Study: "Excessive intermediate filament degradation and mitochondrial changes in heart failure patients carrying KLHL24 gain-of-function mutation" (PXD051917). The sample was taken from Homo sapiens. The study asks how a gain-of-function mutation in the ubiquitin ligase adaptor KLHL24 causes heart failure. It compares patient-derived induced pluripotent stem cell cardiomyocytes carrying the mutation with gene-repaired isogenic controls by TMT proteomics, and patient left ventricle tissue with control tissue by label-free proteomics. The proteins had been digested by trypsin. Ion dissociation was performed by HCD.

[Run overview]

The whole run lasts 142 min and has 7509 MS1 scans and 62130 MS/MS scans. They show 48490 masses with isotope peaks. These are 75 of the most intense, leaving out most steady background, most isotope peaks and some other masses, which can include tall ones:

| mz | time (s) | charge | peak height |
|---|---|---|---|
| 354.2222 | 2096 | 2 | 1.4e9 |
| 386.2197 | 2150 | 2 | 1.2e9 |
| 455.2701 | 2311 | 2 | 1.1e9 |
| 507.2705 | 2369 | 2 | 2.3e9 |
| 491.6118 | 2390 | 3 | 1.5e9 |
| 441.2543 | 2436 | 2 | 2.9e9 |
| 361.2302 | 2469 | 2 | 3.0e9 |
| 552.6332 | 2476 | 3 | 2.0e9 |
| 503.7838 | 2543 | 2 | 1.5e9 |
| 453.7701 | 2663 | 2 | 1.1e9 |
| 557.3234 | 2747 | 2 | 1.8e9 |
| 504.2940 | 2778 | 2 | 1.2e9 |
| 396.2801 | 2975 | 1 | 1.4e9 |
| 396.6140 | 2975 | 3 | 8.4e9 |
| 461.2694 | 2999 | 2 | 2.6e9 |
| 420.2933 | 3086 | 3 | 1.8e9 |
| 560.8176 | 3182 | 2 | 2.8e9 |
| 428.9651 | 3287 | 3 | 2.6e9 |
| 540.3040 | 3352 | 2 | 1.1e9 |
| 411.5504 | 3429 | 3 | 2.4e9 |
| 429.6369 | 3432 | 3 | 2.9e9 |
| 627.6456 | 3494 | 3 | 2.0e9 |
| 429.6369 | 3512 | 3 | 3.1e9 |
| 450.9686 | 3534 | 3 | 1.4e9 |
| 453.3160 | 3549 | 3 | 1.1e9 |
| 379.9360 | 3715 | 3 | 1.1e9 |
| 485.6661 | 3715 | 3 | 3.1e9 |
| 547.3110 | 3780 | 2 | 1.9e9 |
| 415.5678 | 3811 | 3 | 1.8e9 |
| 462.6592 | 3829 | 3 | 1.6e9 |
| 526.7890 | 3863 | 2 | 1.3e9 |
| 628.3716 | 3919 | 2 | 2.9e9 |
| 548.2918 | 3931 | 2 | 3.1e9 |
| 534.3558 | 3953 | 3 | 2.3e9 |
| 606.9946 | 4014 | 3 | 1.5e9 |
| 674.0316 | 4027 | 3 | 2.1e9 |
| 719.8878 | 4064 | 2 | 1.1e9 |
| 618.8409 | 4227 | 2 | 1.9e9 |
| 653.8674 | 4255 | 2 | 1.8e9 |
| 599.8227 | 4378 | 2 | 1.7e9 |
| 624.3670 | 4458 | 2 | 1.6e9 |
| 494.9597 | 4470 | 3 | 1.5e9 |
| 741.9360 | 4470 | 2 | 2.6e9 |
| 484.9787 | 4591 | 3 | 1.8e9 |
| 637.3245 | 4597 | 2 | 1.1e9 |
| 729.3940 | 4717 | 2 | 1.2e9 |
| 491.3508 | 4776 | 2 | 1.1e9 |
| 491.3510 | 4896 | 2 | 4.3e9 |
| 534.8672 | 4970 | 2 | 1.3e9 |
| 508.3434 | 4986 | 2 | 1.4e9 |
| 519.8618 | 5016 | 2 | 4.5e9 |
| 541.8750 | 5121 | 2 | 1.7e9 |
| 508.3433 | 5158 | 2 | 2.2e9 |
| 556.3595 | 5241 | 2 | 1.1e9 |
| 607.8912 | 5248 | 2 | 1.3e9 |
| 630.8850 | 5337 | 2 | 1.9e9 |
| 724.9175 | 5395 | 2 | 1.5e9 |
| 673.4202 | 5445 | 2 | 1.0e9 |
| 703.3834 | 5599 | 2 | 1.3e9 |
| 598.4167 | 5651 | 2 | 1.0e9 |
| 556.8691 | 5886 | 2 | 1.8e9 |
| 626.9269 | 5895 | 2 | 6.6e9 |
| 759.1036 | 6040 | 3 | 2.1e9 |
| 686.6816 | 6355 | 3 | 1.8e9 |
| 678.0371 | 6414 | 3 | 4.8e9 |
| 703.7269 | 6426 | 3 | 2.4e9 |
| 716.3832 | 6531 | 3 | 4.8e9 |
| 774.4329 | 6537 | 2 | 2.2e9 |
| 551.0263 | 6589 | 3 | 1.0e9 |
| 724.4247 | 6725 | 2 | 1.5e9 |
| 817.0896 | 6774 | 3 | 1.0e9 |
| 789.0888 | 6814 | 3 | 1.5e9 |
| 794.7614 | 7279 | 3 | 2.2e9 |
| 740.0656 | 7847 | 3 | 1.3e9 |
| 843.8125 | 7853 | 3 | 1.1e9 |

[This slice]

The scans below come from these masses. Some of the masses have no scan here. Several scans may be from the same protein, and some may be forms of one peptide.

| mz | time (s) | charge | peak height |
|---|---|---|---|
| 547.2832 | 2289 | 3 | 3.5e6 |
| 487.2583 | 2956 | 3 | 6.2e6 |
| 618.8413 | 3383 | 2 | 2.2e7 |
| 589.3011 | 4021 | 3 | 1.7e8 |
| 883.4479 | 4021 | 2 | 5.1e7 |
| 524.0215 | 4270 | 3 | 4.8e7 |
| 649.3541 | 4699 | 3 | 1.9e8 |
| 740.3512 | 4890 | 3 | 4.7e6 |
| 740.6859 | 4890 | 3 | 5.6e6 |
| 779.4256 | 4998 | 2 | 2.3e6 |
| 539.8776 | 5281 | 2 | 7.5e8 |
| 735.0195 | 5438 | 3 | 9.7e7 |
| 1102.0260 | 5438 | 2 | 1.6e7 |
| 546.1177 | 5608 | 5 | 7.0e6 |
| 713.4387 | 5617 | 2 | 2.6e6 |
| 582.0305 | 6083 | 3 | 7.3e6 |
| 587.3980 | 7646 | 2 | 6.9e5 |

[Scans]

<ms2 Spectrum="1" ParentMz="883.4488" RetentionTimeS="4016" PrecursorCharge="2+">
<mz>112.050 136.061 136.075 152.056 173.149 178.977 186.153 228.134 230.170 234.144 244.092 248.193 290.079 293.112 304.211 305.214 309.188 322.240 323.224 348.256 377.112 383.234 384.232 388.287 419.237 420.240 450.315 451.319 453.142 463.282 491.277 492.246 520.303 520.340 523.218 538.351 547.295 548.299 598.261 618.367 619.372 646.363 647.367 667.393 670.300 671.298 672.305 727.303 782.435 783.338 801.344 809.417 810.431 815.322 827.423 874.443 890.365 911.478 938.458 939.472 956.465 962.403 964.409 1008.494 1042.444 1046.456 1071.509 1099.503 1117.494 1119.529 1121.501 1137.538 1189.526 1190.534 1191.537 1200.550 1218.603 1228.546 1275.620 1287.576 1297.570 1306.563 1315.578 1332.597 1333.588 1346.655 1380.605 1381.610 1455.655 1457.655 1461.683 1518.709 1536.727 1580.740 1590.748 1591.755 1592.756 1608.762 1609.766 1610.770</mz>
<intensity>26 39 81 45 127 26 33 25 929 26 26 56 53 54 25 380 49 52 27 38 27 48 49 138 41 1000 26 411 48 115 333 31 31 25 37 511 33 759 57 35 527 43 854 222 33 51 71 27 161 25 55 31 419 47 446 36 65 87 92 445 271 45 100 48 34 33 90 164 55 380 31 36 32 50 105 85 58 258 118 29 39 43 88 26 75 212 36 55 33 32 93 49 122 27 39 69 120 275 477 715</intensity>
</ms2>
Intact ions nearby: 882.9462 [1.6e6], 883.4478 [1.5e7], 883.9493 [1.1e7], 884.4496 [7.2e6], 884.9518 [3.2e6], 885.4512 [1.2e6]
Fragment assignments: [(451.319, "y1 +K(tmtpro)"), (538.351, "y2 +S"), (667.393, "y3 +E"), (827.423, "y4 +C(cam)"), (956.465, "y5 +E"), (1119.529, "y6 +Y"), (1218.603, "y7 +V"), (1275.620, "y8 +G"), (1346.655, "y9 +A"), (420.240, "b1 +(tmtpro)-D"), (491.277, "b2 +A"), (548.299, "b3 +G"), (647.367, "b4 +V"), (810.431, "b5 +Y"), (939.472, "b6 +E"), (1099.503, "b7 +C(cam)"), (1228.546, "b8 +E"), (1315.578, "b9 +S"), (520.340, "y2-H2O"), (809.417, "y4-H2O"), (938.458, "y5-H2O"), (1297.570, "b9-H2O"), (463.282, "a2"), (520.303, "a3"), (619.372, "a4"), (782.435, "a5"), (911.478, "a6"), (1071.509, "a7"), (1200.550, "a8"), (1287.576, "a9"), (874.443, "prec-H2O²⁺"), (228.134, "int(AGV)"), (290.079, "int(EC(cam))"), (293.112, "int(YE)"), (377.112, "int(C(cam)ES)"), (453.142, "int(YEC(cam))"), (136.075, "Imm-Y"), (305.214, "intact tag")]
Peptide: (tmtpro)-DAGVYEC(cam)ESK(tmtpro)
Estimated confidence: secure, 99%

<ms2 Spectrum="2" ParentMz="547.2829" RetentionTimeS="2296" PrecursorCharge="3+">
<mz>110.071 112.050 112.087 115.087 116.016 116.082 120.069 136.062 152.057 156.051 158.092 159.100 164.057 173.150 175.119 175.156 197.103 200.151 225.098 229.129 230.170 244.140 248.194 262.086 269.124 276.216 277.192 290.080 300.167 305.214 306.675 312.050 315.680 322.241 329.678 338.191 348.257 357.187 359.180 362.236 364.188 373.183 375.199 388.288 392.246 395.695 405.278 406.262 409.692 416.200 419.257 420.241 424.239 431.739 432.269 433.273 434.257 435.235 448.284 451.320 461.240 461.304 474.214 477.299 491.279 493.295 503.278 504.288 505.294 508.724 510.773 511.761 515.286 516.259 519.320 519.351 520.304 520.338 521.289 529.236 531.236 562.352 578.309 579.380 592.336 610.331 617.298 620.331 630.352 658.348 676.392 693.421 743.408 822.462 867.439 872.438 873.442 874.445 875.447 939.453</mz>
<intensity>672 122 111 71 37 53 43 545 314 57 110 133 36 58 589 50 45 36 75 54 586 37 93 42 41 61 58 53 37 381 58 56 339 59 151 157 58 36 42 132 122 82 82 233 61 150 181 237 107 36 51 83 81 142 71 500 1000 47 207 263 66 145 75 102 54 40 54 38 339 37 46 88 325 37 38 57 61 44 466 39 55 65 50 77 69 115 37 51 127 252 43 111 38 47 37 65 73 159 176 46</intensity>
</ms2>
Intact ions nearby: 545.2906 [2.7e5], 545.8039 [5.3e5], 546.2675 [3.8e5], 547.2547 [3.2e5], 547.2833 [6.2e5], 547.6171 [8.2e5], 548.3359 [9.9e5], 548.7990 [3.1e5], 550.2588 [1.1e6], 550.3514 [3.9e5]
Fragment assignments: [(451.320, "y1 +K(tmtpro)"), (579.380, "y2 +Q"), (693.421, "y3 +N"), (822.462, "y4 +E"), (434.257, "b1 +(tmtpro)-E"), (521.289, "b2 +S"), (658.348, "b3 +H"), (329.678, "b3²⁺"), (409.692, "b4²⁺ +C(cam)"), (474.214, "b5²⁺ +E"), (531.236, "b6²⁺ +N"), (562.352, "y2-NH3"), (676.392, "y3-NH3"), (503.278, "b2-H2O"), (406.262, "a1"), (493.295, "a2"), (630.352, "a3"), (110.071, "Imm-H"), (305.214, "intact tag")]
Peptide: (tmtpro)-ESHC(cam)ENQK(tmtpro)
Estimated confidence: secure, 99%

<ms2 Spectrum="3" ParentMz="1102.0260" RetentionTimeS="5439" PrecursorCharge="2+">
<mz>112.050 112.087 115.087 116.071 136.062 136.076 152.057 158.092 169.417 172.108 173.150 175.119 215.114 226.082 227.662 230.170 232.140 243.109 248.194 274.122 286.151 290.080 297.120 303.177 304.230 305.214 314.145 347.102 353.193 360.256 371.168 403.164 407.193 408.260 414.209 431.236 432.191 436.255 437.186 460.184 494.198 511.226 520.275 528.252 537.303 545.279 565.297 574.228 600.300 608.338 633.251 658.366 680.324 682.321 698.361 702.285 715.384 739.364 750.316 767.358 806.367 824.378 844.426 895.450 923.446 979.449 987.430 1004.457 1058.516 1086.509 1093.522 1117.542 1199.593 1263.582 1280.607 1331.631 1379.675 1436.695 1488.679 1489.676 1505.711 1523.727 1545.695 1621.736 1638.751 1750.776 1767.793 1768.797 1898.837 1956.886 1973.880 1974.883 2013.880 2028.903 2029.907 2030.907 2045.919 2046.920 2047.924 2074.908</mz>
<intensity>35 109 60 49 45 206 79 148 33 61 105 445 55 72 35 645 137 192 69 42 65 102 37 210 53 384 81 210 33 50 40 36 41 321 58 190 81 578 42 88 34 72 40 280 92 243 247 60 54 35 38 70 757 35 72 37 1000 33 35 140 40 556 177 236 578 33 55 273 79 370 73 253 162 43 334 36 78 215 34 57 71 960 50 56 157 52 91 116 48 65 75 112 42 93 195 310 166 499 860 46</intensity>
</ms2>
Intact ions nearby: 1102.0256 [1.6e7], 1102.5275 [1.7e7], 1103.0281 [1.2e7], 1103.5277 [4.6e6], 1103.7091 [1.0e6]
Fragment assignments: [(175.119, "y1 +R"), (232.140, "y2 +G"), (303.177, "y3 +A"), (431.236, "y4 +Q"), (545.279, "y5 +N"), (658.366, "y6 +I"), (715.384, "y7 +G"), (844.426, "y8 +E"), (1004.457, "y9 +C(cam)"), (1117.542, "y10 +L"), (1280.607, "y11 +Y"), (1379.675, "y12 +V"), (1436.695, "y13 +G"), (1523.727, "y14 +S"), (1638.751, "y15 +D"), (1767.793, "y16 +E"), (436.255, "b1 +(tmtpro)-M"), (565.297, "b2 +E"), (680.324, "b3 +D"), (767.358, "b4 +S"), (824.378, "b5 +G"), (923.446, "b6 +V"), (1086.509, "b7 +Y"), (1199.593, "b8 +L"), (1488.679, "b10 +C(cam)E"), (1545.695, "b11 +G"), (158.092, "y1-NH3"), (215.114, "y2-NH3"), (286.151, "y3-NH3"), (414.209, "y4-NH3"), (528.252, "y5-NH3"), (698.361, "y7-NH3"), (987.430, "y9-NH3"), (1263.582, "y11-NH3"), (1505.711, "y14-H2O"), (1621.736, "y15-NH3"), (1750.776, "y16-NH3"), (806.367, "b5-H2O"), (408.260, "a1"), (537.303, "a2"), (739.364, "a4"), (895.450, "a6"), (1058.516, "a7"), (1093.522, "prec-NH3²⁺"), (243.109, "int(NQ)"), (274.122, "int(LC(cam))"), (290.080, "int(C(cam)E)"), (314.145, "int(NQA)"), (347.102, "int(C(cam)EG)"), (371.168, "int(NQAG)"), (403.164, "int(LC(cam)E)"), (407.193, "int(SGVY)"), (437.186, "int(YLC(cam))"), (460.184, "int(LC(cam)EG)"), (112.087, "Imm-R-NH3"), (136.076, "Imm-Y"), (305.214, "intact tag"), (1489.676, "b10+i"), (1768.797, "y16+i")]
Peptide: (tmtpro)-MEDSGVYLC(cam)EGINQAGR
Estimated confidence: secure, 99%

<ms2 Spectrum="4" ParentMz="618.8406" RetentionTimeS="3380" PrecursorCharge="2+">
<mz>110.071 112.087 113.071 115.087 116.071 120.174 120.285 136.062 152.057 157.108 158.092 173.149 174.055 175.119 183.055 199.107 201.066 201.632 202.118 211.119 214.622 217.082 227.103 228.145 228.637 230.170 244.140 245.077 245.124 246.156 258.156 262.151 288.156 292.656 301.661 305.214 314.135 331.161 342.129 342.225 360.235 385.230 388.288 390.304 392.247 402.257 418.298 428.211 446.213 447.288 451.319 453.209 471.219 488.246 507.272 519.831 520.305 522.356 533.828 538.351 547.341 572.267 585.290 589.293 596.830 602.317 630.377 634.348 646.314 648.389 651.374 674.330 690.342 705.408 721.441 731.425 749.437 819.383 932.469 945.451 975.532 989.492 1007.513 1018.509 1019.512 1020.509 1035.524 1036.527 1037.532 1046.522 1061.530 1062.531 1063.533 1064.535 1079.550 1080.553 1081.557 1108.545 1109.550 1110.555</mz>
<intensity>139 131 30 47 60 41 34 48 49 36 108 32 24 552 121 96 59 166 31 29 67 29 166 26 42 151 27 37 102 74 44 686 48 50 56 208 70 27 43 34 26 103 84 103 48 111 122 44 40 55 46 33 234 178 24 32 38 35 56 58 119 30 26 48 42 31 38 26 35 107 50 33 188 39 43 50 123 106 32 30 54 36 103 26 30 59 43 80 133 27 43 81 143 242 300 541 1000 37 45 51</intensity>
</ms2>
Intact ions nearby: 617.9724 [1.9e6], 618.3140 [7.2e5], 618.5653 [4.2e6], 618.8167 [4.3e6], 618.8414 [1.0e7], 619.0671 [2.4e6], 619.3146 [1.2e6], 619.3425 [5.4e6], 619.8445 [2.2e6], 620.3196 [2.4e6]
Fragment assignments: [(175.119, "y1 +R"), (262.151, "y2 +S"), (488.246, "y4 +PE"), (589.293, "y5 +T"), (690.342, "y6 +T"), (819.383, "y7 +E"), (418.298, "b1 +(tmtpro)-I"), (547.341, "b2 +E"), (648.389, "b3 +T"), (749.437, "b4 +T"), (975.532, "b6 +PE"), (157.108, "y1-H2O"), (158.092, "y1-NH3"), (244.140, "y2-H2O"), (245.124, "y2-NH3"), (471.219, "y4-NH3"), (572.267, "y5-NH3"), (630.377, "b3-H2O"), (731.425, "b4-H2O"), (390.304, "a1"), (721.441, "a4"), (314.135, "int(PES)"), (112.087, "Imm-R-NH3"), (305.214, "intact tag")]
Peptide: (tmtpro)-IETTPESR
Estimated confidence: secure, 99%

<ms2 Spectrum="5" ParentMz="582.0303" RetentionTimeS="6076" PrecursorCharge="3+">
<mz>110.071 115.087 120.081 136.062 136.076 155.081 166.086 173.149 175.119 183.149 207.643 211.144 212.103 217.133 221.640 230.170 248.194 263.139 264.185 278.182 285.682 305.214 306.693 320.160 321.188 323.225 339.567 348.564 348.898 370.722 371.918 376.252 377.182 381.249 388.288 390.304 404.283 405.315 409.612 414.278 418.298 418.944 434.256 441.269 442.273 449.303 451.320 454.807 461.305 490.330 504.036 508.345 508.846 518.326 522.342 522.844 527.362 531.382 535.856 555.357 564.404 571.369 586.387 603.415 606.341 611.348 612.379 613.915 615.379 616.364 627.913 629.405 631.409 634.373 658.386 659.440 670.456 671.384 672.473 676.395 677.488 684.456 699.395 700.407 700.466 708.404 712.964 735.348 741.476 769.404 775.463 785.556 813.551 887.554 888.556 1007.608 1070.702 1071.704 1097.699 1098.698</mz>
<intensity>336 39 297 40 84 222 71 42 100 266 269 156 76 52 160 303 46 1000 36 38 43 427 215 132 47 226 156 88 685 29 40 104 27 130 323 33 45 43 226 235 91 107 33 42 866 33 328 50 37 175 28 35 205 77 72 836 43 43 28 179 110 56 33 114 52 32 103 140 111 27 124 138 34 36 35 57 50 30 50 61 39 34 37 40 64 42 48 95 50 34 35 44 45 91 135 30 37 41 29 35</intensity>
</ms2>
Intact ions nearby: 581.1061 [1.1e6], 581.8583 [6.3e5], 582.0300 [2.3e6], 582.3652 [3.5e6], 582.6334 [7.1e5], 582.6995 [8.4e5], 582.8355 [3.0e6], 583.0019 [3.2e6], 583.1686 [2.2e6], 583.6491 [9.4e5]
Fragment assignments: [(166.086, "y1 +F"), (263.139, "y2 +P"), (320.160, "y3 +G"), (377.182, "y4 +G"), (700.407, "y7 +PLL"), (442.273, "b1 +(tmtpro)-H"), (221.640, "b1²⁺"), (555.357, "b2 +I"), (278.182, "b2²⁺"), (612.379, "b3 +G"), (306.693, "b3²⁺"), (522.844, "b4²⁺ +K(tmtpro)"), (571.369, "b5²⁺ +P"), (627.913, "b6²⁺ +L"), (684.456, "b7²⁺ +L"), (712.964, "b8²⁺ +G"), (741.476, "b9²⁺ +G"), (414.278, "a1"), (527.362, "a2"), (212.103, "int(GGP)"), (381.249, "int(PLLG)"), (603.415, "int(IGK(tmtpro))"), (700.466, "int(IGK(tmtpro)P)"), (110.071, "Imm-H"), (120.081, "Imm-F"), (305.214, "intact tag")]
Peptide: (tmtpro)-HIGK(tmtpro)PLLGGPF
Estimated confidence: secure, 99%

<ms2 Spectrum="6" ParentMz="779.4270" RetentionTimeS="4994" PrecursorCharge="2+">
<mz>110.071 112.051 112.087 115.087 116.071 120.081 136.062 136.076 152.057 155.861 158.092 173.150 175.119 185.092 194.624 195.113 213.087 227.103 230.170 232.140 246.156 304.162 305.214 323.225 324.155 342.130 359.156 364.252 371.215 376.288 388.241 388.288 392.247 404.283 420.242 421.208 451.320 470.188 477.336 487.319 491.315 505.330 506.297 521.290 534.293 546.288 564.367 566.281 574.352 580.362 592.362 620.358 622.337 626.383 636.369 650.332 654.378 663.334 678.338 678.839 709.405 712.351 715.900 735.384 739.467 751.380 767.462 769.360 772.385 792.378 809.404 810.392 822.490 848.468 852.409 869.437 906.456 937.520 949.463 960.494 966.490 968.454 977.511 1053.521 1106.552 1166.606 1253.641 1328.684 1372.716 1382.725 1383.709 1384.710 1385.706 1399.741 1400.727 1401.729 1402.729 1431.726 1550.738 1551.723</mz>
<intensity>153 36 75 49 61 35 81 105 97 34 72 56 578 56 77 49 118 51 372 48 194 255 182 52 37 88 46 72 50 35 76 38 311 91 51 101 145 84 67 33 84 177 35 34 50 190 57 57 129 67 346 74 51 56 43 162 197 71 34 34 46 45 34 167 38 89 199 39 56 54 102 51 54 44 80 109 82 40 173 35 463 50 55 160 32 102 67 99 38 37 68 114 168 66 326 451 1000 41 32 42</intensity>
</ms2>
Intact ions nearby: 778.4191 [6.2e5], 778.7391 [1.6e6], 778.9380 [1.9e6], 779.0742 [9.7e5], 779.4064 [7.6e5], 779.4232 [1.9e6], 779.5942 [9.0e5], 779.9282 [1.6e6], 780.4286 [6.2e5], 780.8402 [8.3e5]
Fragment assignments: [(175.119, "y1 +R"), (304.162, "y2 +E"), (546.288, "y4 +LE"), (772.385, "y6 +PE"), (869.437, "y7 +P"), (966.490, "y8 +P"), (1053.521, "y9 +S"), (1166.606, "y10 +L"), (392.247, "b1 +(tmtpro)-S"), (505.330, "b2 +L"), (592.362, "b3 +S"), (158.092, "y1-NH3"), (852.409, "y7-NH3"), (949.463, "y8-NH3"), (487.319, "b2-H2O"), (574.352, "b3-H2O"), (364.252, "a1"), (477.336, "a2"), (564.367, "a3"), (324.155, "int(PPE)"), (421.208, "int(PPPE)"), (534.293, "int(PPPEL)"), (566.281, "int(PPELE)"), (663.334, "int(PPPELE)"), (112.087, "Imm-R-NH3"), (305.214, "intact tag")]
Peptide: (tmtpro)-SLSPPPELEER
Estimated confidence: secure, 99%
Likely interfering peptide: (tmtpro)-SIDDLEEK(tmtpro)/2 at m/z 778.94, with y1 451.320, y2 580.362, b3 620.358, y3 709.405, b4 735.384, y4 822.490, b5 848.468, y5 937.520, b6 977.511, b7 1106.552

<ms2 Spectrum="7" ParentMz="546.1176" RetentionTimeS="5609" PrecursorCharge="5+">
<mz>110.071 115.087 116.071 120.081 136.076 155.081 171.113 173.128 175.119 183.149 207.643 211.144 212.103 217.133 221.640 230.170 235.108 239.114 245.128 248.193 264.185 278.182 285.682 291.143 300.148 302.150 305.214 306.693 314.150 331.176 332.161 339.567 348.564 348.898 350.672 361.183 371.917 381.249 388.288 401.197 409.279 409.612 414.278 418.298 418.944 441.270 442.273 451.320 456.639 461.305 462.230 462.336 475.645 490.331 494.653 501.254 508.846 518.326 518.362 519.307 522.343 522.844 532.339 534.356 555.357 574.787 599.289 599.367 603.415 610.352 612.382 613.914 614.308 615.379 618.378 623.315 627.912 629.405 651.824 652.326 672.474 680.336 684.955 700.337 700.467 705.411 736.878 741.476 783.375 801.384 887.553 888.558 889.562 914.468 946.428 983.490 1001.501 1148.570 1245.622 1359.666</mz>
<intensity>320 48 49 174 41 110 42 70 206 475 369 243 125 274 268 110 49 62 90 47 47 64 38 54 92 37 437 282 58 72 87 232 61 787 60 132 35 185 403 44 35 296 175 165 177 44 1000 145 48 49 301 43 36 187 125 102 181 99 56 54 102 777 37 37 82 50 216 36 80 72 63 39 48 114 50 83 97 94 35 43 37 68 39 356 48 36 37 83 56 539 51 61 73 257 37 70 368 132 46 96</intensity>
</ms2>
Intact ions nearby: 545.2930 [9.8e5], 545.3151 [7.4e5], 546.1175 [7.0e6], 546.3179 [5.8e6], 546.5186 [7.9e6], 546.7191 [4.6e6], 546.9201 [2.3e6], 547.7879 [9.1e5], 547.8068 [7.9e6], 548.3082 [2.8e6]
Against scan 5, the neutral mass is about 982.48 Da heavier. Recurring here: that scan's b1²⁺, b2, b2²⁺, b3, b3²⁺, b4²⁺, b6²⁺ and b9²⁺. Shifted by that mass: scan 5's y1 to 1148.570 (y10 here), y2 to 1245.622 (y11 here), y4 to 1359.666 (y13 here).
Fragment assignments: [(175.119, "y1 +R"), (361.183, "y3 +GE"), (462.230, "y4 +T"), (599.289, "y5 +H"), (300.148, "y5²⁺"), (700.337, "y6 +T"), (350.672, "y6²⁺"), (801.384, "y7 +T"), (401.197, "y7²⁺"), (914.468, "y8 +L"), (1001.501, "y9 +S"), (501.254, "y9²⁺"), (1148.570, "y10 +F"), (574.787, "y10²⁺"), (1245.622, "y11 +P"), (623.315, "y11²⁺"), (651.824, "y12²⁺ +G"), (1359.666, "y13 +G"), (680.336, "y13²⁺"), (736.878, "y14²⁺ +L"), (442.273, "b1 +(tmtpro)-H"), (221.640, "b1²⁺"), (555.357, "b2 +I"), (278.182, "b2²⁺"), (612.382, "b3 +G"), (306.693, "b3²⁺"), (522.844, "b4²⁺ +K(tmtpro)"), (348.898, "b4³⁺"), (381.249, "b5³⁺ +P"), (627.912, "b6²⁺ +L"), (418.944, "b6³⁺"), (456.639, "b7³⁺ +L"), (475.645, "b8³⁺ +G"), (741.476, "b9²⁺ +G"), (494.653, "b9³⁺"), (291.143, "y5-H2O²⁺"), (783.375, "y7-H2O"), (983.490, "y9-H2O"), (614.308, "y11-H2O²⁺"), (414.278, "a1"), (155.081, "int(GP)"), (171.113, "int(IG)"), (183.149, "int(PL-CO)"), (211.144, "int(PL)"), (212.103, "int(GGP)"), (217.133, "int(PF-CO)"), (235.108, "int(FS)"), (239.114, "int(TH)"), (245.128, "int(PF)"), (302.150, "int(GPF)"), (314.150, "int(PFS-H2O)"), (332.161, "int(PFS)"), (462.336, "int(GK(tmtpro)-CO)"), (490.331, "int(GK(tmtpro))"), (603.415, "int(IGK(tmtpro))"), (700.467, "int(IGK(tmtpro)P)"), (110.071, "Imm-H"), (120.081, "Imm-F"), (305.214, "intact tag"), (652.326, "y12²⁺+i")]
Peptide: (tmtpro)-HIGK(tmtpro)PLLGGPFSLTTHTGER
Estimated confidence: secure, 99%

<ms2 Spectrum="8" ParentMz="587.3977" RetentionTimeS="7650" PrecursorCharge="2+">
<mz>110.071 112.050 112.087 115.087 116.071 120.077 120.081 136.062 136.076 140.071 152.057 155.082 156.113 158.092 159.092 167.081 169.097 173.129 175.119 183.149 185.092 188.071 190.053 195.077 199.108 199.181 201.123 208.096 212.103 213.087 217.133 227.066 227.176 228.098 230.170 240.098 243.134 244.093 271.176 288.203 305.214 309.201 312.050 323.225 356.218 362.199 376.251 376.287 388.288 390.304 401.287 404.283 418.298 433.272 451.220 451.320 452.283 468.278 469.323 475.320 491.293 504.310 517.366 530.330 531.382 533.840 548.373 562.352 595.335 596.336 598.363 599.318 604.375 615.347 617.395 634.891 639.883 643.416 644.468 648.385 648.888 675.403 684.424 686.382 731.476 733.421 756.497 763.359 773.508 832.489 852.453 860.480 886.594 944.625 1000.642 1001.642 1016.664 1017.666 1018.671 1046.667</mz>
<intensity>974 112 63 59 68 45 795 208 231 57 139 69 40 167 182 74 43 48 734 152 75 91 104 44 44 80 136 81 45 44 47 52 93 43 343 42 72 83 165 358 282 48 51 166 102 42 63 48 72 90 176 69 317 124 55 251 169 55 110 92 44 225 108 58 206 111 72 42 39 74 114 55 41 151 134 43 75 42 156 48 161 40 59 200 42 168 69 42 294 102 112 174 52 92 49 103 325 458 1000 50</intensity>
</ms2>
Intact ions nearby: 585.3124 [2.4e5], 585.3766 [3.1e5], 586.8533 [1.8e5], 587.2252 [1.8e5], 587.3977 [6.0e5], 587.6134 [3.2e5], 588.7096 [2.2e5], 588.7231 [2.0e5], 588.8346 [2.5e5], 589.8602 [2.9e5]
Fragment assignments: [(175.119, "y1 +R"), (288.203, "y2 +L"), (401.287, "y3 +L"), (530.330, "y4 +E"), (643.416, "y5 +I"), (756.497, "y6 +L"), (418.298, "b1 +(tmtpro)-L"), (531.382, "b2 +L"), (644.468, "b3 +I"), (773.508, "b4 +E"), (886.594, "b5 +L"), (158.092, "y1-NH3"), (271.176, "y2-NH3"), (390.304, "a1"), (356.218, "int(LIE)"), (112.087, "Imm-R-NH3"), (305.214, "intact tag")]
Peptide: (tmtpro)-LLIELLR
Estimated confidence: favoured, 80%
Next best: (tmtpro)-LLIELIR - outside chance, 15%
The I/L forms fit the peaks equally well.

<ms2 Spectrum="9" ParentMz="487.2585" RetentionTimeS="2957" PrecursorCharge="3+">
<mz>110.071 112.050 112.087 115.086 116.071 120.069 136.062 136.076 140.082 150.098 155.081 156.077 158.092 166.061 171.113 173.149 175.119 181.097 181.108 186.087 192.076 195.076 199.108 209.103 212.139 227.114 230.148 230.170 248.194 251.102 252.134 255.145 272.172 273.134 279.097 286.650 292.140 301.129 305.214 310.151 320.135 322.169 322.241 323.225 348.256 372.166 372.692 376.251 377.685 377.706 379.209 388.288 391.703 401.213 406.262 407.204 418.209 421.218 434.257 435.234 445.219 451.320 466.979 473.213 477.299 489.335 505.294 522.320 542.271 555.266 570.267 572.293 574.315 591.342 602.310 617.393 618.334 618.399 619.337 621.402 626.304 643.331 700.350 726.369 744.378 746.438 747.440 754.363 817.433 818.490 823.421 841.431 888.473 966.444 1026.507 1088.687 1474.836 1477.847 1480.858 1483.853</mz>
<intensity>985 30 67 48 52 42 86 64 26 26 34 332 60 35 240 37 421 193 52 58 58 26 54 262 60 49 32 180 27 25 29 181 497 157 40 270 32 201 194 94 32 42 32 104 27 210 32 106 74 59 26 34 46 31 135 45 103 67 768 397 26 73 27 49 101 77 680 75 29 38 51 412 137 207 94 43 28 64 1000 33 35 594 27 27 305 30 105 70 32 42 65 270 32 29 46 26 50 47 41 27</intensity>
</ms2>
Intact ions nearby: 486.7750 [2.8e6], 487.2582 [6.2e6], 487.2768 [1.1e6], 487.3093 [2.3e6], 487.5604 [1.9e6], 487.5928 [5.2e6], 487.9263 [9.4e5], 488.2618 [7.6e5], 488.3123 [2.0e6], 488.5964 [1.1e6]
Fragment assignments: [(175.119, "y1 +R"), (272.172, "y2 +P"), (435.234, "y3 +Y"), (572.293, "y4 +H"), (286.650, "y4²⁺"), (643.331, "y5 +A"), (322.169, "y5²⁺"), (744.378, "y6 +T"), (372.692, "y6²⁺"), (841.431, "y7 +P"), (421.218, "y7²⁺"), (1026.507, "y9 +AN"), (434.257, "b1 +(tmtpro)-E"), (505.294, "b2 +A"), (619.337, "b3 +N"), (817.433, "b5 +PT"), (888.473, "b6 +A"), (158.092, "y1-NH3"), (255.145, "y2-NH3"), (418.209, "y3-NH3"), (555.266, "y4-NH3"), (626.304, "y5-NH3"), (726.369, "y6-H2O"), (823.421, "y7-H2O"), (602.310, "b3-NH3"), (406.262, "a1"), (477.299, "a2"), (591.342, "a3"), (171.113, "int(PT-CO)"), (181.097, "int(PT-H2O)"), (181.108, "int(AH-CO)"), (186.087, "int(AN)"), (199.108, "int(PT)"), (209.103, "int(AH)"), (273.134, "int(HY-CO)"), (292.140, "int(TAH-H2O)"), (301.129, "int(HY)"), (310.151, "int(TAH)"), (372.166, "int(AHY)"), (407.204, "int(PTAH)"), (473.213, "int(TAHY)"), (570.267, "int(PTAHY)"), (110.071, "Imm-H"), (112.087, "Imm-R-NH3"), (136.076, "Imm-Y"), (305.214, "intact tag")]
Peptide: (tmtpro)-EANPTAHYPR
Estimated confidence: secure, 99%

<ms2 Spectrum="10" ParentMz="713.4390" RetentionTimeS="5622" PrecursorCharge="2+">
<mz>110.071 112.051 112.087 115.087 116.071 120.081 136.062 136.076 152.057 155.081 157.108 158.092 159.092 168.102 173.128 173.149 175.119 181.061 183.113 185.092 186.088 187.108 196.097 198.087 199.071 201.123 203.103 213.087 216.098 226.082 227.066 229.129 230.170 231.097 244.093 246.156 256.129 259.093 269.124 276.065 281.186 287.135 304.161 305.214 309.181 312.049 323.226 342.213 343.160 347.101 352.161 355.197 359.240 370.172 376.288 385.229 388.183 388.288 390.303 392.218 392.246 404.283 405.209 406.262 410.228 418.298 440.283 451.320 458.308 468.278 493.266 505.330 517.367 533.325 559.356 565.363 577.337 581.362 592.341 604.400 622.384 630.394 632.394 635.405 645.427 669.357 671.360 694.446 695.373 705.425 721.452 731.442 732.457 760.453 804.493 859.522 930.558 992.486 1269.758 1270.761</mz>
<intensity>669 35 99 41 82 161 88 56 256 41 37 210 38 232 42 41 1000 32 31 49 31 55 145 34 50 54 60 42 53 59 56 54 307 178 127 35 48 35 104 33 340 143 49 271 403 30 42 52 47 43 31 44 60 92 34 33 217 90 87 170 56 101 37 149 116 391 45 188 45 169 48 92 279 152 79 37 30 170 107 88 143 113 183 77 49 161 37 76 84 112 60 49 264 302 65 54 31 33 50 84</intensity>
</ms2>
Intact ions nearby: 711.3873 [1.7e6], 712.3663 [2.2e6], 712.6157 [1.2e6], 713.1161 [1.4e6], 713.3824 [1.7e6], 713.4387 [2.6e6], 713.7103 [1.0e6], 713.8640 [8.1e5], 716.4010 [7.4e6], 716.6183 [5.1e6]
Fragment assignments: [(451.320, "y1 +K(tmtpro)"), (565.363, "y2 +N"), (622.384, "y3 +G"), (721.452, "y4 +V"), (406.262, "b1 +(tmtpro)-T"), (592.341, "b2 +W"), (705.425, "b3 +L"), (804.493, "b4 +V"), (159.092, "Imm-W"), (305.214, "intact tag")]
Peptide: (tmtpro)-TWLVGNK(tmtpro)
Estimated confidence: probable, 90%

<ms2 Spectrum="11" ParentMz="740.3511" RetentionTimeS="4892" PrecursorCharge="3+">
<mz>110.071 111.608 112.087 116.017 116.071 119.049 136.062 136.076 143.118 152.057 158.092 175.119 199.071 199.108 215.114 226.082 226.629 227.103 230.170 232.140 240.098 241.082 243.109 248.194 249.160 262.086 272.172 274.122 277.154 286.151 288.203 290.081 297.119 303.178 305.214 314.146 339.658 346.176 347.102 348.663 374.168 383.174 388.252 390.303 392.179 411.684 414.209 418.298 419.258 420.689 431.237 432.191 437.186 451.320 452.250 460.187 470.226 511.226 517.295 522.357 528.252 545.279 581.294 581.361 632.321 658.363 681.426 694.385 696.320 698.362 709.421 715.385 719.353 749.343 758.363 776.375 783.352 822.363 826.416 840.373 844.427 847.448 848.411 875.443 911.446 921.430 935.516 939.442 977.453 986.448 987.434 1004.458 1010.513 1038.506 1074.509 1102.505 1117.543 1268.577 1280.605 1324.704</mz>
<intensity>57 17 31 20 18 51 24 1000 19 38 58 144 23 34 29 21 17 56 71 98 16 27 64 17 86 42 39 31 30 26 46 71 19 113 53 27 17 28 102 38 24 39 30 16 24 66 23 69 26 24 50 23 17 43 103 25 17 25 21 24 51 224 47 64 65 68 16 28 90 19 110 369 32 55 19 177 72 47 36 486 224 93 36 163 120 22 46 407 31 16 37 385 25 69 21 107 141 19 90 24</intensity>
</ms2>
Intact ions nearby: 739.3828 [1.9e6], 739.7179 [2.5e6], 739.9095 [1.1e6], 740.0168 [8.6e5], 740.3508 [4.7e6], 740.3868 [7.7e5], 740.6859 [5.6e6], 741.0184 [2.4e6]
Compared with scan 3, the neutral mass is about 15.99 Da heavier. Shared peaks include scan 3's y4, y5, y6, y7, y8, y9, y10 and y11. Shifted by that mass: scan 3's b1 to 452.250, b2 to 581.294, b3 to 696.320, b4 to 783.352, b5 to 840.373.
Fragment assignments: [(175.119, "y1 +R"), (232.140, "y2 +G"), (303.178, "y3 +A"), (431.237, "y4 +Q"), (545.279, "y5 +N"), (658.363, "y6 +I"), (715.385, "y7 +G"), (844.427, "y8 +E"), (1004.458, "y9 +C(cam)"), (1117.543, "y10 +L"), (1280.605, "y11 +Y"), (452.250, "b1 +(tmtpro)-M(ox)"), (581.294, "b2 +E"), (696.320, "b3 +D"), (783.352, "b4 +S"), (840.373, "b5 +G"), (939.442, "b6 +V"), (1102.505, "b7 +Y"), (158.092, "y1-NH3"), (215.114, "y2-NH3"), (286.151, "y3-NH3"), (414.209, "y4-NH3"), (528.252, "y5-NH3"), (698.362, "y7-NH3"), (826.416, "y8-H2O"), (986.448, "y9-H2O"), (987.434, "y9-NH3"), (517.295, "b2-CH4SO"), (632.321, "b3-CH4SO"), (719.353, "b4-CH4SO"), (776.375, "b5-CH4SO"), (822.363, "b5-H2O"), (875.443, "b6-CH4SO"), (921.430, "b6-H2O"), (1038.506, "b7-CH4SO"), (911.446, "a6"), (1074.509, "a7"), (243.109, "int(NQ)"), (249.160, "int(YL-CO)"), (262.086, "int(C(cam)E-CO)"), (274.122, "int(LC(cam))"), (277.154, "int(YL)"), (290.081, "int(C(cam)E)"), (314.146, "int(NQA)"), (347.102, "int(C(cam)EG)"), (437.186, "int(YLC(cam))"), (460.187, "int(LC(cam)EG)"), (112.087, "Imm-R-NH3"), (136.076, "Imm-Y"), (305.214, "intact tag")]
Peptide: (tmtpro)-M(ox)EDSGVYLC(cam)EGINQAGR
Estimated confidence: secure, 99%

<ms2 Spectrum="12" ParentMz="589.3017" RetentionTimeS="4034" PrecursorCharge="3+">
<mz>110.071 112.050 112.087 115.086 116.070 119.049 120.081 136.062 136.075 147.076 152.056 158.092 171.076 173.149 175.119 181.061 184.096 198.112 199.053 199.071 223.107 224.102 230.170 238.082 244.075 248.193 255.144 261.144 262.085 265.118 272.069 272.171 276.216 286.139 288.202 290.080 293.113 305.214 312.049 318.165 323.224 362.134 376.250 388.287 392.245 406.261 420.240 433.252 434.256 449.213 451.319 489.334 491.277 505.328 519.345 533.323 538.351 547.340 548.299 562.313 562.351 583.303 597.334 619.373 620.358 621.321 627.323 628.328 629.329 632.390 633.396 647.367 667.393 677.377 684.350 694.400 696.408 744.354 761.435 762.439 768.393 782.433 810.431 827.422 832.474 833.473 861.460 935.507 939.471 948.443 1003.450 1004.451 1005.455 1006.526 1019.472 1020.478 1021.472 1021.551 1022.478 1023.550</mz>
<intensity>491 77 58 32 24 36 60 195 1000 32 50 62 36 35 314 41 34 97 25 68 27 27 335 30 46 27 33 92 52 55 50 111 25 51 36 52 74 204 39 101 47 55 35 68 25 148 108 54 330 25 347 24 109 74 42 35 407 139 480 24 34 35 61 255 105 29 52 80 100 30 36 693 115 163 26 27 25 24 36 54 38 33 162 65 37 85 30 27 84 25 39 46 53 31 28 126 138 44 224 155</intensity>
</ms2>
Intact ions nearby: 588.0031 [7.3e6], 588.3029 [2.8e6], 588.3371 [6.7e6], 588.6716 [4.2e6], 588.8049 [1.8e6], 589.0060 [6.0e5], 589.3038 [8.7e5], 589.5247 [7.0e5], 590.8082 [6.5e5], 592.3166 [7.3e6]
The same neutral mass as scan 1, in a different charge state and at about the same time. Recurring here: scan 1's b3, b4, b5, b6, y1, y2, y3 and y4.
Fragment assignments: [(451.319, "y1 +K(tmtpro)"), (538.351, "y2 +S"), (667.393, "y3 +E"), (827.422, "y4 +C(cam)"), (420.240, "b1 +(tmtpro)-D"), (491.277, "b2 +A"), (548.299, "b3 +G"), (647.367, "b4 +V"), (810.431, "b5 +Y"), (939.471, "b6 +E"), (392.245, "a1"), (619.373, "a4"), (782.433, "a5"), (583.303, "prec-H2O³⁺"), (136.075, "Imm-Y"), (305.214, "intact tag")]
Peptide: (tmtpro)-DAGVYEC(cam)ESK(tmtpro)
Estimated confidence: secure, 99%

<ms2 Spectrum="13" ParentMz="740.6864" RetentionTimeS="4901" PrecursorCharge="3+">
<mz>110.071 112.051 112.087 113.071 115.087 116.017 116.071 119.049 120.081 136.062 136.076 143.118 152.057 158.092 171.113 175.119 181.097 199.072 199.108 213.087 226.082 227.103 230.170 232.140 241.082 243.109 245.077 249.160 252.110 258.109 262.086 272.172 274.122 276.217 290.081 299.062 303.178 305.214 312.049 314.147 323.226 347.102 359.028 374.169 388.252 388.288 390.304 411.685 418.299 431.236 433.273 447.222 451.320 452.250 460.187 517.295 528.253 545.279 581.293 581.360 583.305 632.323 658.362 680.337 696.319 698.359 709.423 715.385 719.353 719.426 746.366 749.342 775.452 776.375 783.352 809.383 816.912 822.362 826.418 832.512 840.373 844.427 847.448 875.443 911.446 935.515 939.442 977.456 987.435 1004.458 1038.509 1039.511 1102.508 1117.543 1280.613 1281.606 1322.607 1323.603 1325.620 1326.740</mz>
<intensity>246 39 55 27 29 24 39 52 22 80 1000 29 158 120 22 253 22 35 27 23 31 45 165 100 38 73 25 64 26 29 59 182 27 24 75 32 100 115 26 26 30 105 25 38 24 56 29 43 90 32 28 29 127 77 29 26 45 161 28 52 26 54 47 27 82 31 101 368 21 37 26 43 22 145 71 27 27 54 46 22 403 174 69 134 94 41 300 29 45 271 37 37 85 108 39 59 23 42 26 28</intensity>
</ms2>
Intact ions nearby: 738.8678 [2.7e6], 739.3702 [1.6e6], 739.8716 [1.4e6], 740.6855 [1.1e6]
Fragment assignments: [(175.119, "y1 +R"), (232.140, "y2 +G"), (303.178, "y3 +A"), (431.236, "y4 +Q"), (545.279, "y5 +N"), (658.362, "y6 +I"), (715.385, "y7 +G"), (844.427, "y8 +E"), (1004.458, "y9 +C(cam)"), (1117.543, "y10 +L"), (1280.613, "y11 +Y"), (452.250, "b1 +(tmtpro)-M(ox)"), (581.293, "b2 +E"), (696.319, "b3 +D"), (783.352, "b4 +S"), (840.373, "b5 +G"), (939.442, "b6 +V"), (1102.508, "b7 +Y"), (158.092, "y1-NH3"), (528.253, "y5-NH3"), (698.359, "y7-NH3"), (826.418, "y8-H2O"), (987.435, "y9-NH3"), (517.295, "b2-CH4SO"), (632.323, "b3-CH4SO"), (719.353, "b4-CH4SO"), (776.375, "b5-CH4SO"), (822.362, "b5-H2O"), (875.443, "b6-CH4SO"), (1038.509, "b7-CH4SO"), (911.446, "a6"), (143.118, "int(GI-CO)"), (171.113, "int(GI)"), (243.109, "int(NQ)"), (245.077, "int(ED)"), (262.086, "int(C(cam)E-CO)"), (274.122, "int(LC(cam))"), (290.081, "int(C(cam)E)"), (314.147, "int(NQA)"), (347.102, "int(C(cam)EG)"), (460.187, "int(LC(cam)EG)"), (112.087, "Imm-R-NH3"), (136.076, "Imm-Y"), (305.214, "intact tag"), (1039.511, "b7-CH4SO+i"), (1281.606, "y11+i")]
Peptide: (tmtpro)-M(ox)EDSGVYLC(cam)EGINQAGR as its M+1 isotope
Estimated confidence: secure, 99%

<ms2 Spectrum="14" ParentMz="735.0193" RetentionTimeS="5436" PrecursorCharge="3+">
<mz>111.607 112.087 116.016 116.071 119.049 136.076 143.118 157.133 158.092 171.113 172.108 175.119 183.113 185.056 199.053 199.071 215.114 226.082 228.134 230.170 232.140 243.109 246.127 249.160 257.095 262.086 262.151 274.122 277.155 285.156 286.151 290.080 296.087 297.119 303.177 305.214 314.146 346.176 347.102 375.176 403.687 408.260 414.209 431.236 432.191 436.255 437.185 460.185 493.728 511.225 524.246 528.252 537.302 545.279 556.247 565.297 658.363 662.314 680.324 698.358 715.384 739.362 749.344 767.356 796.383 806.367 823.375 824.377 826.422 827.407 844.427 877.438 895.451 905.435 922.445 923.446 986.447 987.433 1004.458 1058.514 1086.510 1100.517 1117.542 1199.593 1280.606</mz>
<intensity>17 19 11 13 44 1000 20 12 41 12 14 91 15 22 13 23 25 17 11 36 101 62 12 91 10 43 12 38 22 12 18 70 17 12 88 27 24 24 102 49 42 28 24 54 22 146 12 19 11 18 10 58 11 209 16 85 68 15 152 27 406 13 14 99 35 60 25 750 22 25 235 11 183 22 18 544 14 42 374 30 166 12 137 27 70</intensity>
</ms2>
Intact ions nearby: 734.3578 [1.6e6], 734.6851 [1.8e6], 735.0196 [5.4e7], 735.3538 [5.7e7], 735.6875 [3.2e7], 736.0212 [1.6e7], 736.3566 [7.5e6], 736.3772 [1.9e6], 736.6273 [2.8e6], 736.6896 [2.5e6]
The same neutral mass as scan 3, at another charge and at about the same time. The peaks in common include that scan's y4, y5, y6, y7, y8, y9, y10 and y11.
Fragment assignments: [(175.119, "y1 +R"), (232.140, "y2 +G"), (303.177, "y3 +A"), (431.236, "y4 +Q"), (545.279, "y5 +N"), (658.363, "y6 +I"), (715.384, "y7 +G"), (844.427, "y8 +E"), (1004.458, "y9 +C(cam)"), (1117.542, "y10 +L"), (1280.606, "y11 +Y"), (436.255, "b1 +(tmtpro)-M"), (565.297, "b2 +E"), (680.324, "b3 +D"), (767.356, "b4 +S"), (824.377, "b5 +G"), (923.446, "b6 +V"), (1086.510, "b7 +Y"), (1199.593, "b8 +L"), (158.092, "y1-NH3"), (215.114, "y2-NH3"), (286.151, "y3-NH3"), (414.209, "y4-NH3"), (528.252, "y5-NH3"), (698.358, "y7-NH3"), (826.422, "y8-H2O"), (827.407, "y8-NH3"), (986.447, "y9-H2O"), (987.433, "y9-NH3"), (493.728, "y9-H2O²⁺"), (1100.517, "y10-NH3"), (662.314, "b3-H2O"), (749.344, "b4-H2O"), (806.367, "b5-H2O"), (905.435, "b6-H2O"), (408.260, "a1"), (537.302, "a2"), (739.362, "a4"), (796.383, "a5"), (895.451, "a6"), (1058.514, "a7"), (143.118, "int(GI-CO)"), (171.113, "int(GI)"), (228.134, "int(IN)"), (243.109, "int(NQ)"), (246.127, "int(LC(cam)-CO)"), (249.160, "int(YL-CO)"), (262.086, "int(C(cam)E-CO)"), (274.122, "int(LC(cam))"), (277.155, "int(YL)"), (285.156, "int(GIN)"), (290.080, "int(C(cam)E)"), (314.146, "int(NQA)"), (347.102, "int(C(cam)EG)"), (437.185, "int(YLC(cam))"), (460.185, "int(LC(cam)EG)"), (112.087, "Imm-R-NH3"), (136.076, "Imm-Y"), (305.214, "intact tag")]
Peptide: (tmtpro)-MEDSGVYLC(cam)EGINQAGR
Estimated confidence: secure, 99%

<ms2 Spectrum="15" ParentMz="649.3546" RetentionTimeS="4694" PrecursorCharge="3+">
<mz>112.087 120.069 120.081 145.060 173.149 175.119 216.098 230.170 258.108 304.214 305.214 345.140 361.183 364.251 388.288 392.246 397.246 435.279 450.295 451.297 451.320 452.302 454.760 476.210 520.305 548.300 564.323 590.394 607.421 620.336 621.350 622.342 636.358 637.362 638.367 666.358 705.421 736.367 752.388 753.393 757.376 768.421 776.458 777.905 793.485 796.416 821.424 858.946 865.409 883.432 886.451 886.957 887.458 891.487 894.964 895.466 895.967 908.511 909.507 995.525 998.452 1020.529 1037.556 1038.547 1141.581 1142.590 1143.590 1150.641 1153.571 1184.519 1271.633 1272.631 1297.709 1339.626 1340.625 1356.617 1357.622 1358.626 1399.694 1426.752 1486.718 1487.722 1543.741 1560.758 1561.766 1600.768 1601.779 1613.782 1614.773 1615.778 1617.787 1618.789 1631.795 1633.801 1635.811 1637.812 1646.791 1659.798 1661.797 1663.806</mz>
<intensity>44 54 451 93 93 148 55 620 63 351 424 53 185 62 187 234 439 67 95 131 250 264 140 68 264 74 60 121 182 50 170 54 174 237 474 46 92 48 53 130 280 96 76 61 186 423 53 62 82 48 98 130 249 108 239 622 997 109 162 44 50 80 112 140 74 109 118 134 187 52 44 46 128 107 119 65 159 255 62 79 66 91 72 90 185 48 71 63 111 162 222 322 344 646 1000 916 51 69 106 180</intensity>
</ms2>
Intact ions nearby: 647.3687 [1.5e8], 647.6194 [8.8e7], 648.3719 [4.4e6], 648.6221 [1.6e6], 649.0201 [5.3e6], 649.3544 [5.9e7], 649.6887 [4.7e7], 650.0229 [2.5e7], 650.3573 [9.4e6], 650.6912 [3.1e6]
Fragment assignments: [(451.320, "y1 +K(tmtpro)"), (607.421, "y2 +R"), (304.214, "y2²⁺"), (793.485, "y4 +AD"), (397.246, "y4²⁺"), (908.511, "y5 +D"), (454.760, "y5²⁺"), (1037.556, "y6 +E"), (1150.641, "y7 +L"), (1297.709, "y8 +F"), (1426.752, "y9 +E"), (777.905, "y10²⁺ +Q"), (392.246, "b1 +(tmtpro)-S"), (520.305, "b2 +Q"), (796.416, "b4 +EF"), (909.507, "b5 +L"), (1038.547, "b6 +E"), (1153.571, "b7 +D"), (1339.626, "b9 +AD"), (590.394, "y2-NH3"), (705.421, "y3-NH3"), (776.458, "y4-NH3"), (891.487, "b5-H2O"), (1020.529, "b6-H2O"), (364.251, "a1"), (621.350, "a3"), (768.421, "a4"), (112.087, "Imm-R-NH3"), (120.081, "Imm-F"), (305.214, "intact tag"), (1340.625, "b9+i")]
Peptide: (tmtpro)-SQEFLEDADRK(tmtpro)
Estimated confidence: secure, 99%

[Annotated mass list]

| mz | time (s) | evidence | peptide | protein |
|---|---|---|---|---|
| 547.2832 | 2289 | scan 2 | (tmtpro)-ESHC(cam)ENQK(tmtpro) | BRD1 |
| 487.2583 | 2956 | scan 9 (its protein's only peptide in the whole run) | (tmtpro)-EANPTAHYPR | NDN (rests on one peptide) |
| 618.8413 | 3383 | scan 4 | (tmtpro)-IETTPESR | VCAM1 |
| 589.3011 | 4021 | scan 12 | (tmtpro)-DAGVYEC(cam)ESK(tmtpro) | VCAM1 |
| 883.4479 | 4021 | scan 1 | (tmtpro)-DAGVYEC(cam)ESK(tmtpro) | VCAM1 |
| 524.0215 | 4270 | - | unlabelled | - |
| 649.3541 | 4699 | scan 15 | (tmtpro)-SQEFLEDADRK(tmtpro) | VCAM1 |
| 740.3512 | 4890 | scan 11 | (tmtpro)-M(ox)EDSGVYLC(cam)EGINQAGR | VCAM1 |
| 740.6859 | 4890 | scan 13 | (tmtpro)-M(ox)EDSGVYLC(cam)EGINQAGR as its M+1 isotope | VCAM1 |
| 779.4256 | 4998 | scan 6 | (tmtpro)-SLSPPPELEER | TSC2 |
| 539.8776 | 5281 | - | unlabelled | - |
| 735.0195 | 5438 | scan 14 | (tmtpro)-MEDSGVYLC(cam)EGINQAGR | VCAM1 |
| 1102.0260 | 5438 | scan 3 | (tmtpro)-MEDSGVYLC(cam)EGINQAGR | VCAM1 |
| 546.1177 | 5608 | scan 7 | (tmtpro)-HIGK(tmtpro)PLLGGPFSLTTHTGER | SCO1 |
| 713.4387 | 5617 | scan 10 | (tmtpro)-TWLVGNK(tmtpro) | TSC2 |
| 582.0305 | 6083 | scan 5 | (tmtpro)-HIGK(tmtpro)PLLGGPF | SCO1 |
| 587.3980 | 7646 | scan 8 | (tmtpro)-LLIELLR (I or L uncertain) | BRD1 (or a close relative) |

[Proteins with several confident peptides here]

- Scans 1, 3, 4, 11, 12, 13, 14 and 15: 4 peptides of Vascular cell adhesion protein 1 (VCAM1, P19320). These scans cover residues 27-34, 161-171, 571-587 and 662-671 of its 739 residues.
- Scans 2 and 8: 2 peptides of Bromodomain-containing protein 1 (BRD1, O95696). These scans cover residues 196-203 and 537-543 of its 1058 residues. 1 of the peptides could also come from a close relative.
- Scans 5 and 7: 2 peptides of Protein SCO1 homolog, mitochondrial (SCO1, O75880). These scans cover residues 130-149 of its 301 residues.
- Scans 6 and 10: 2 peptides of Tuberin (TSC2, P49815). These scans cover residues 538-548 and 1059-1065 of its 1807 residues.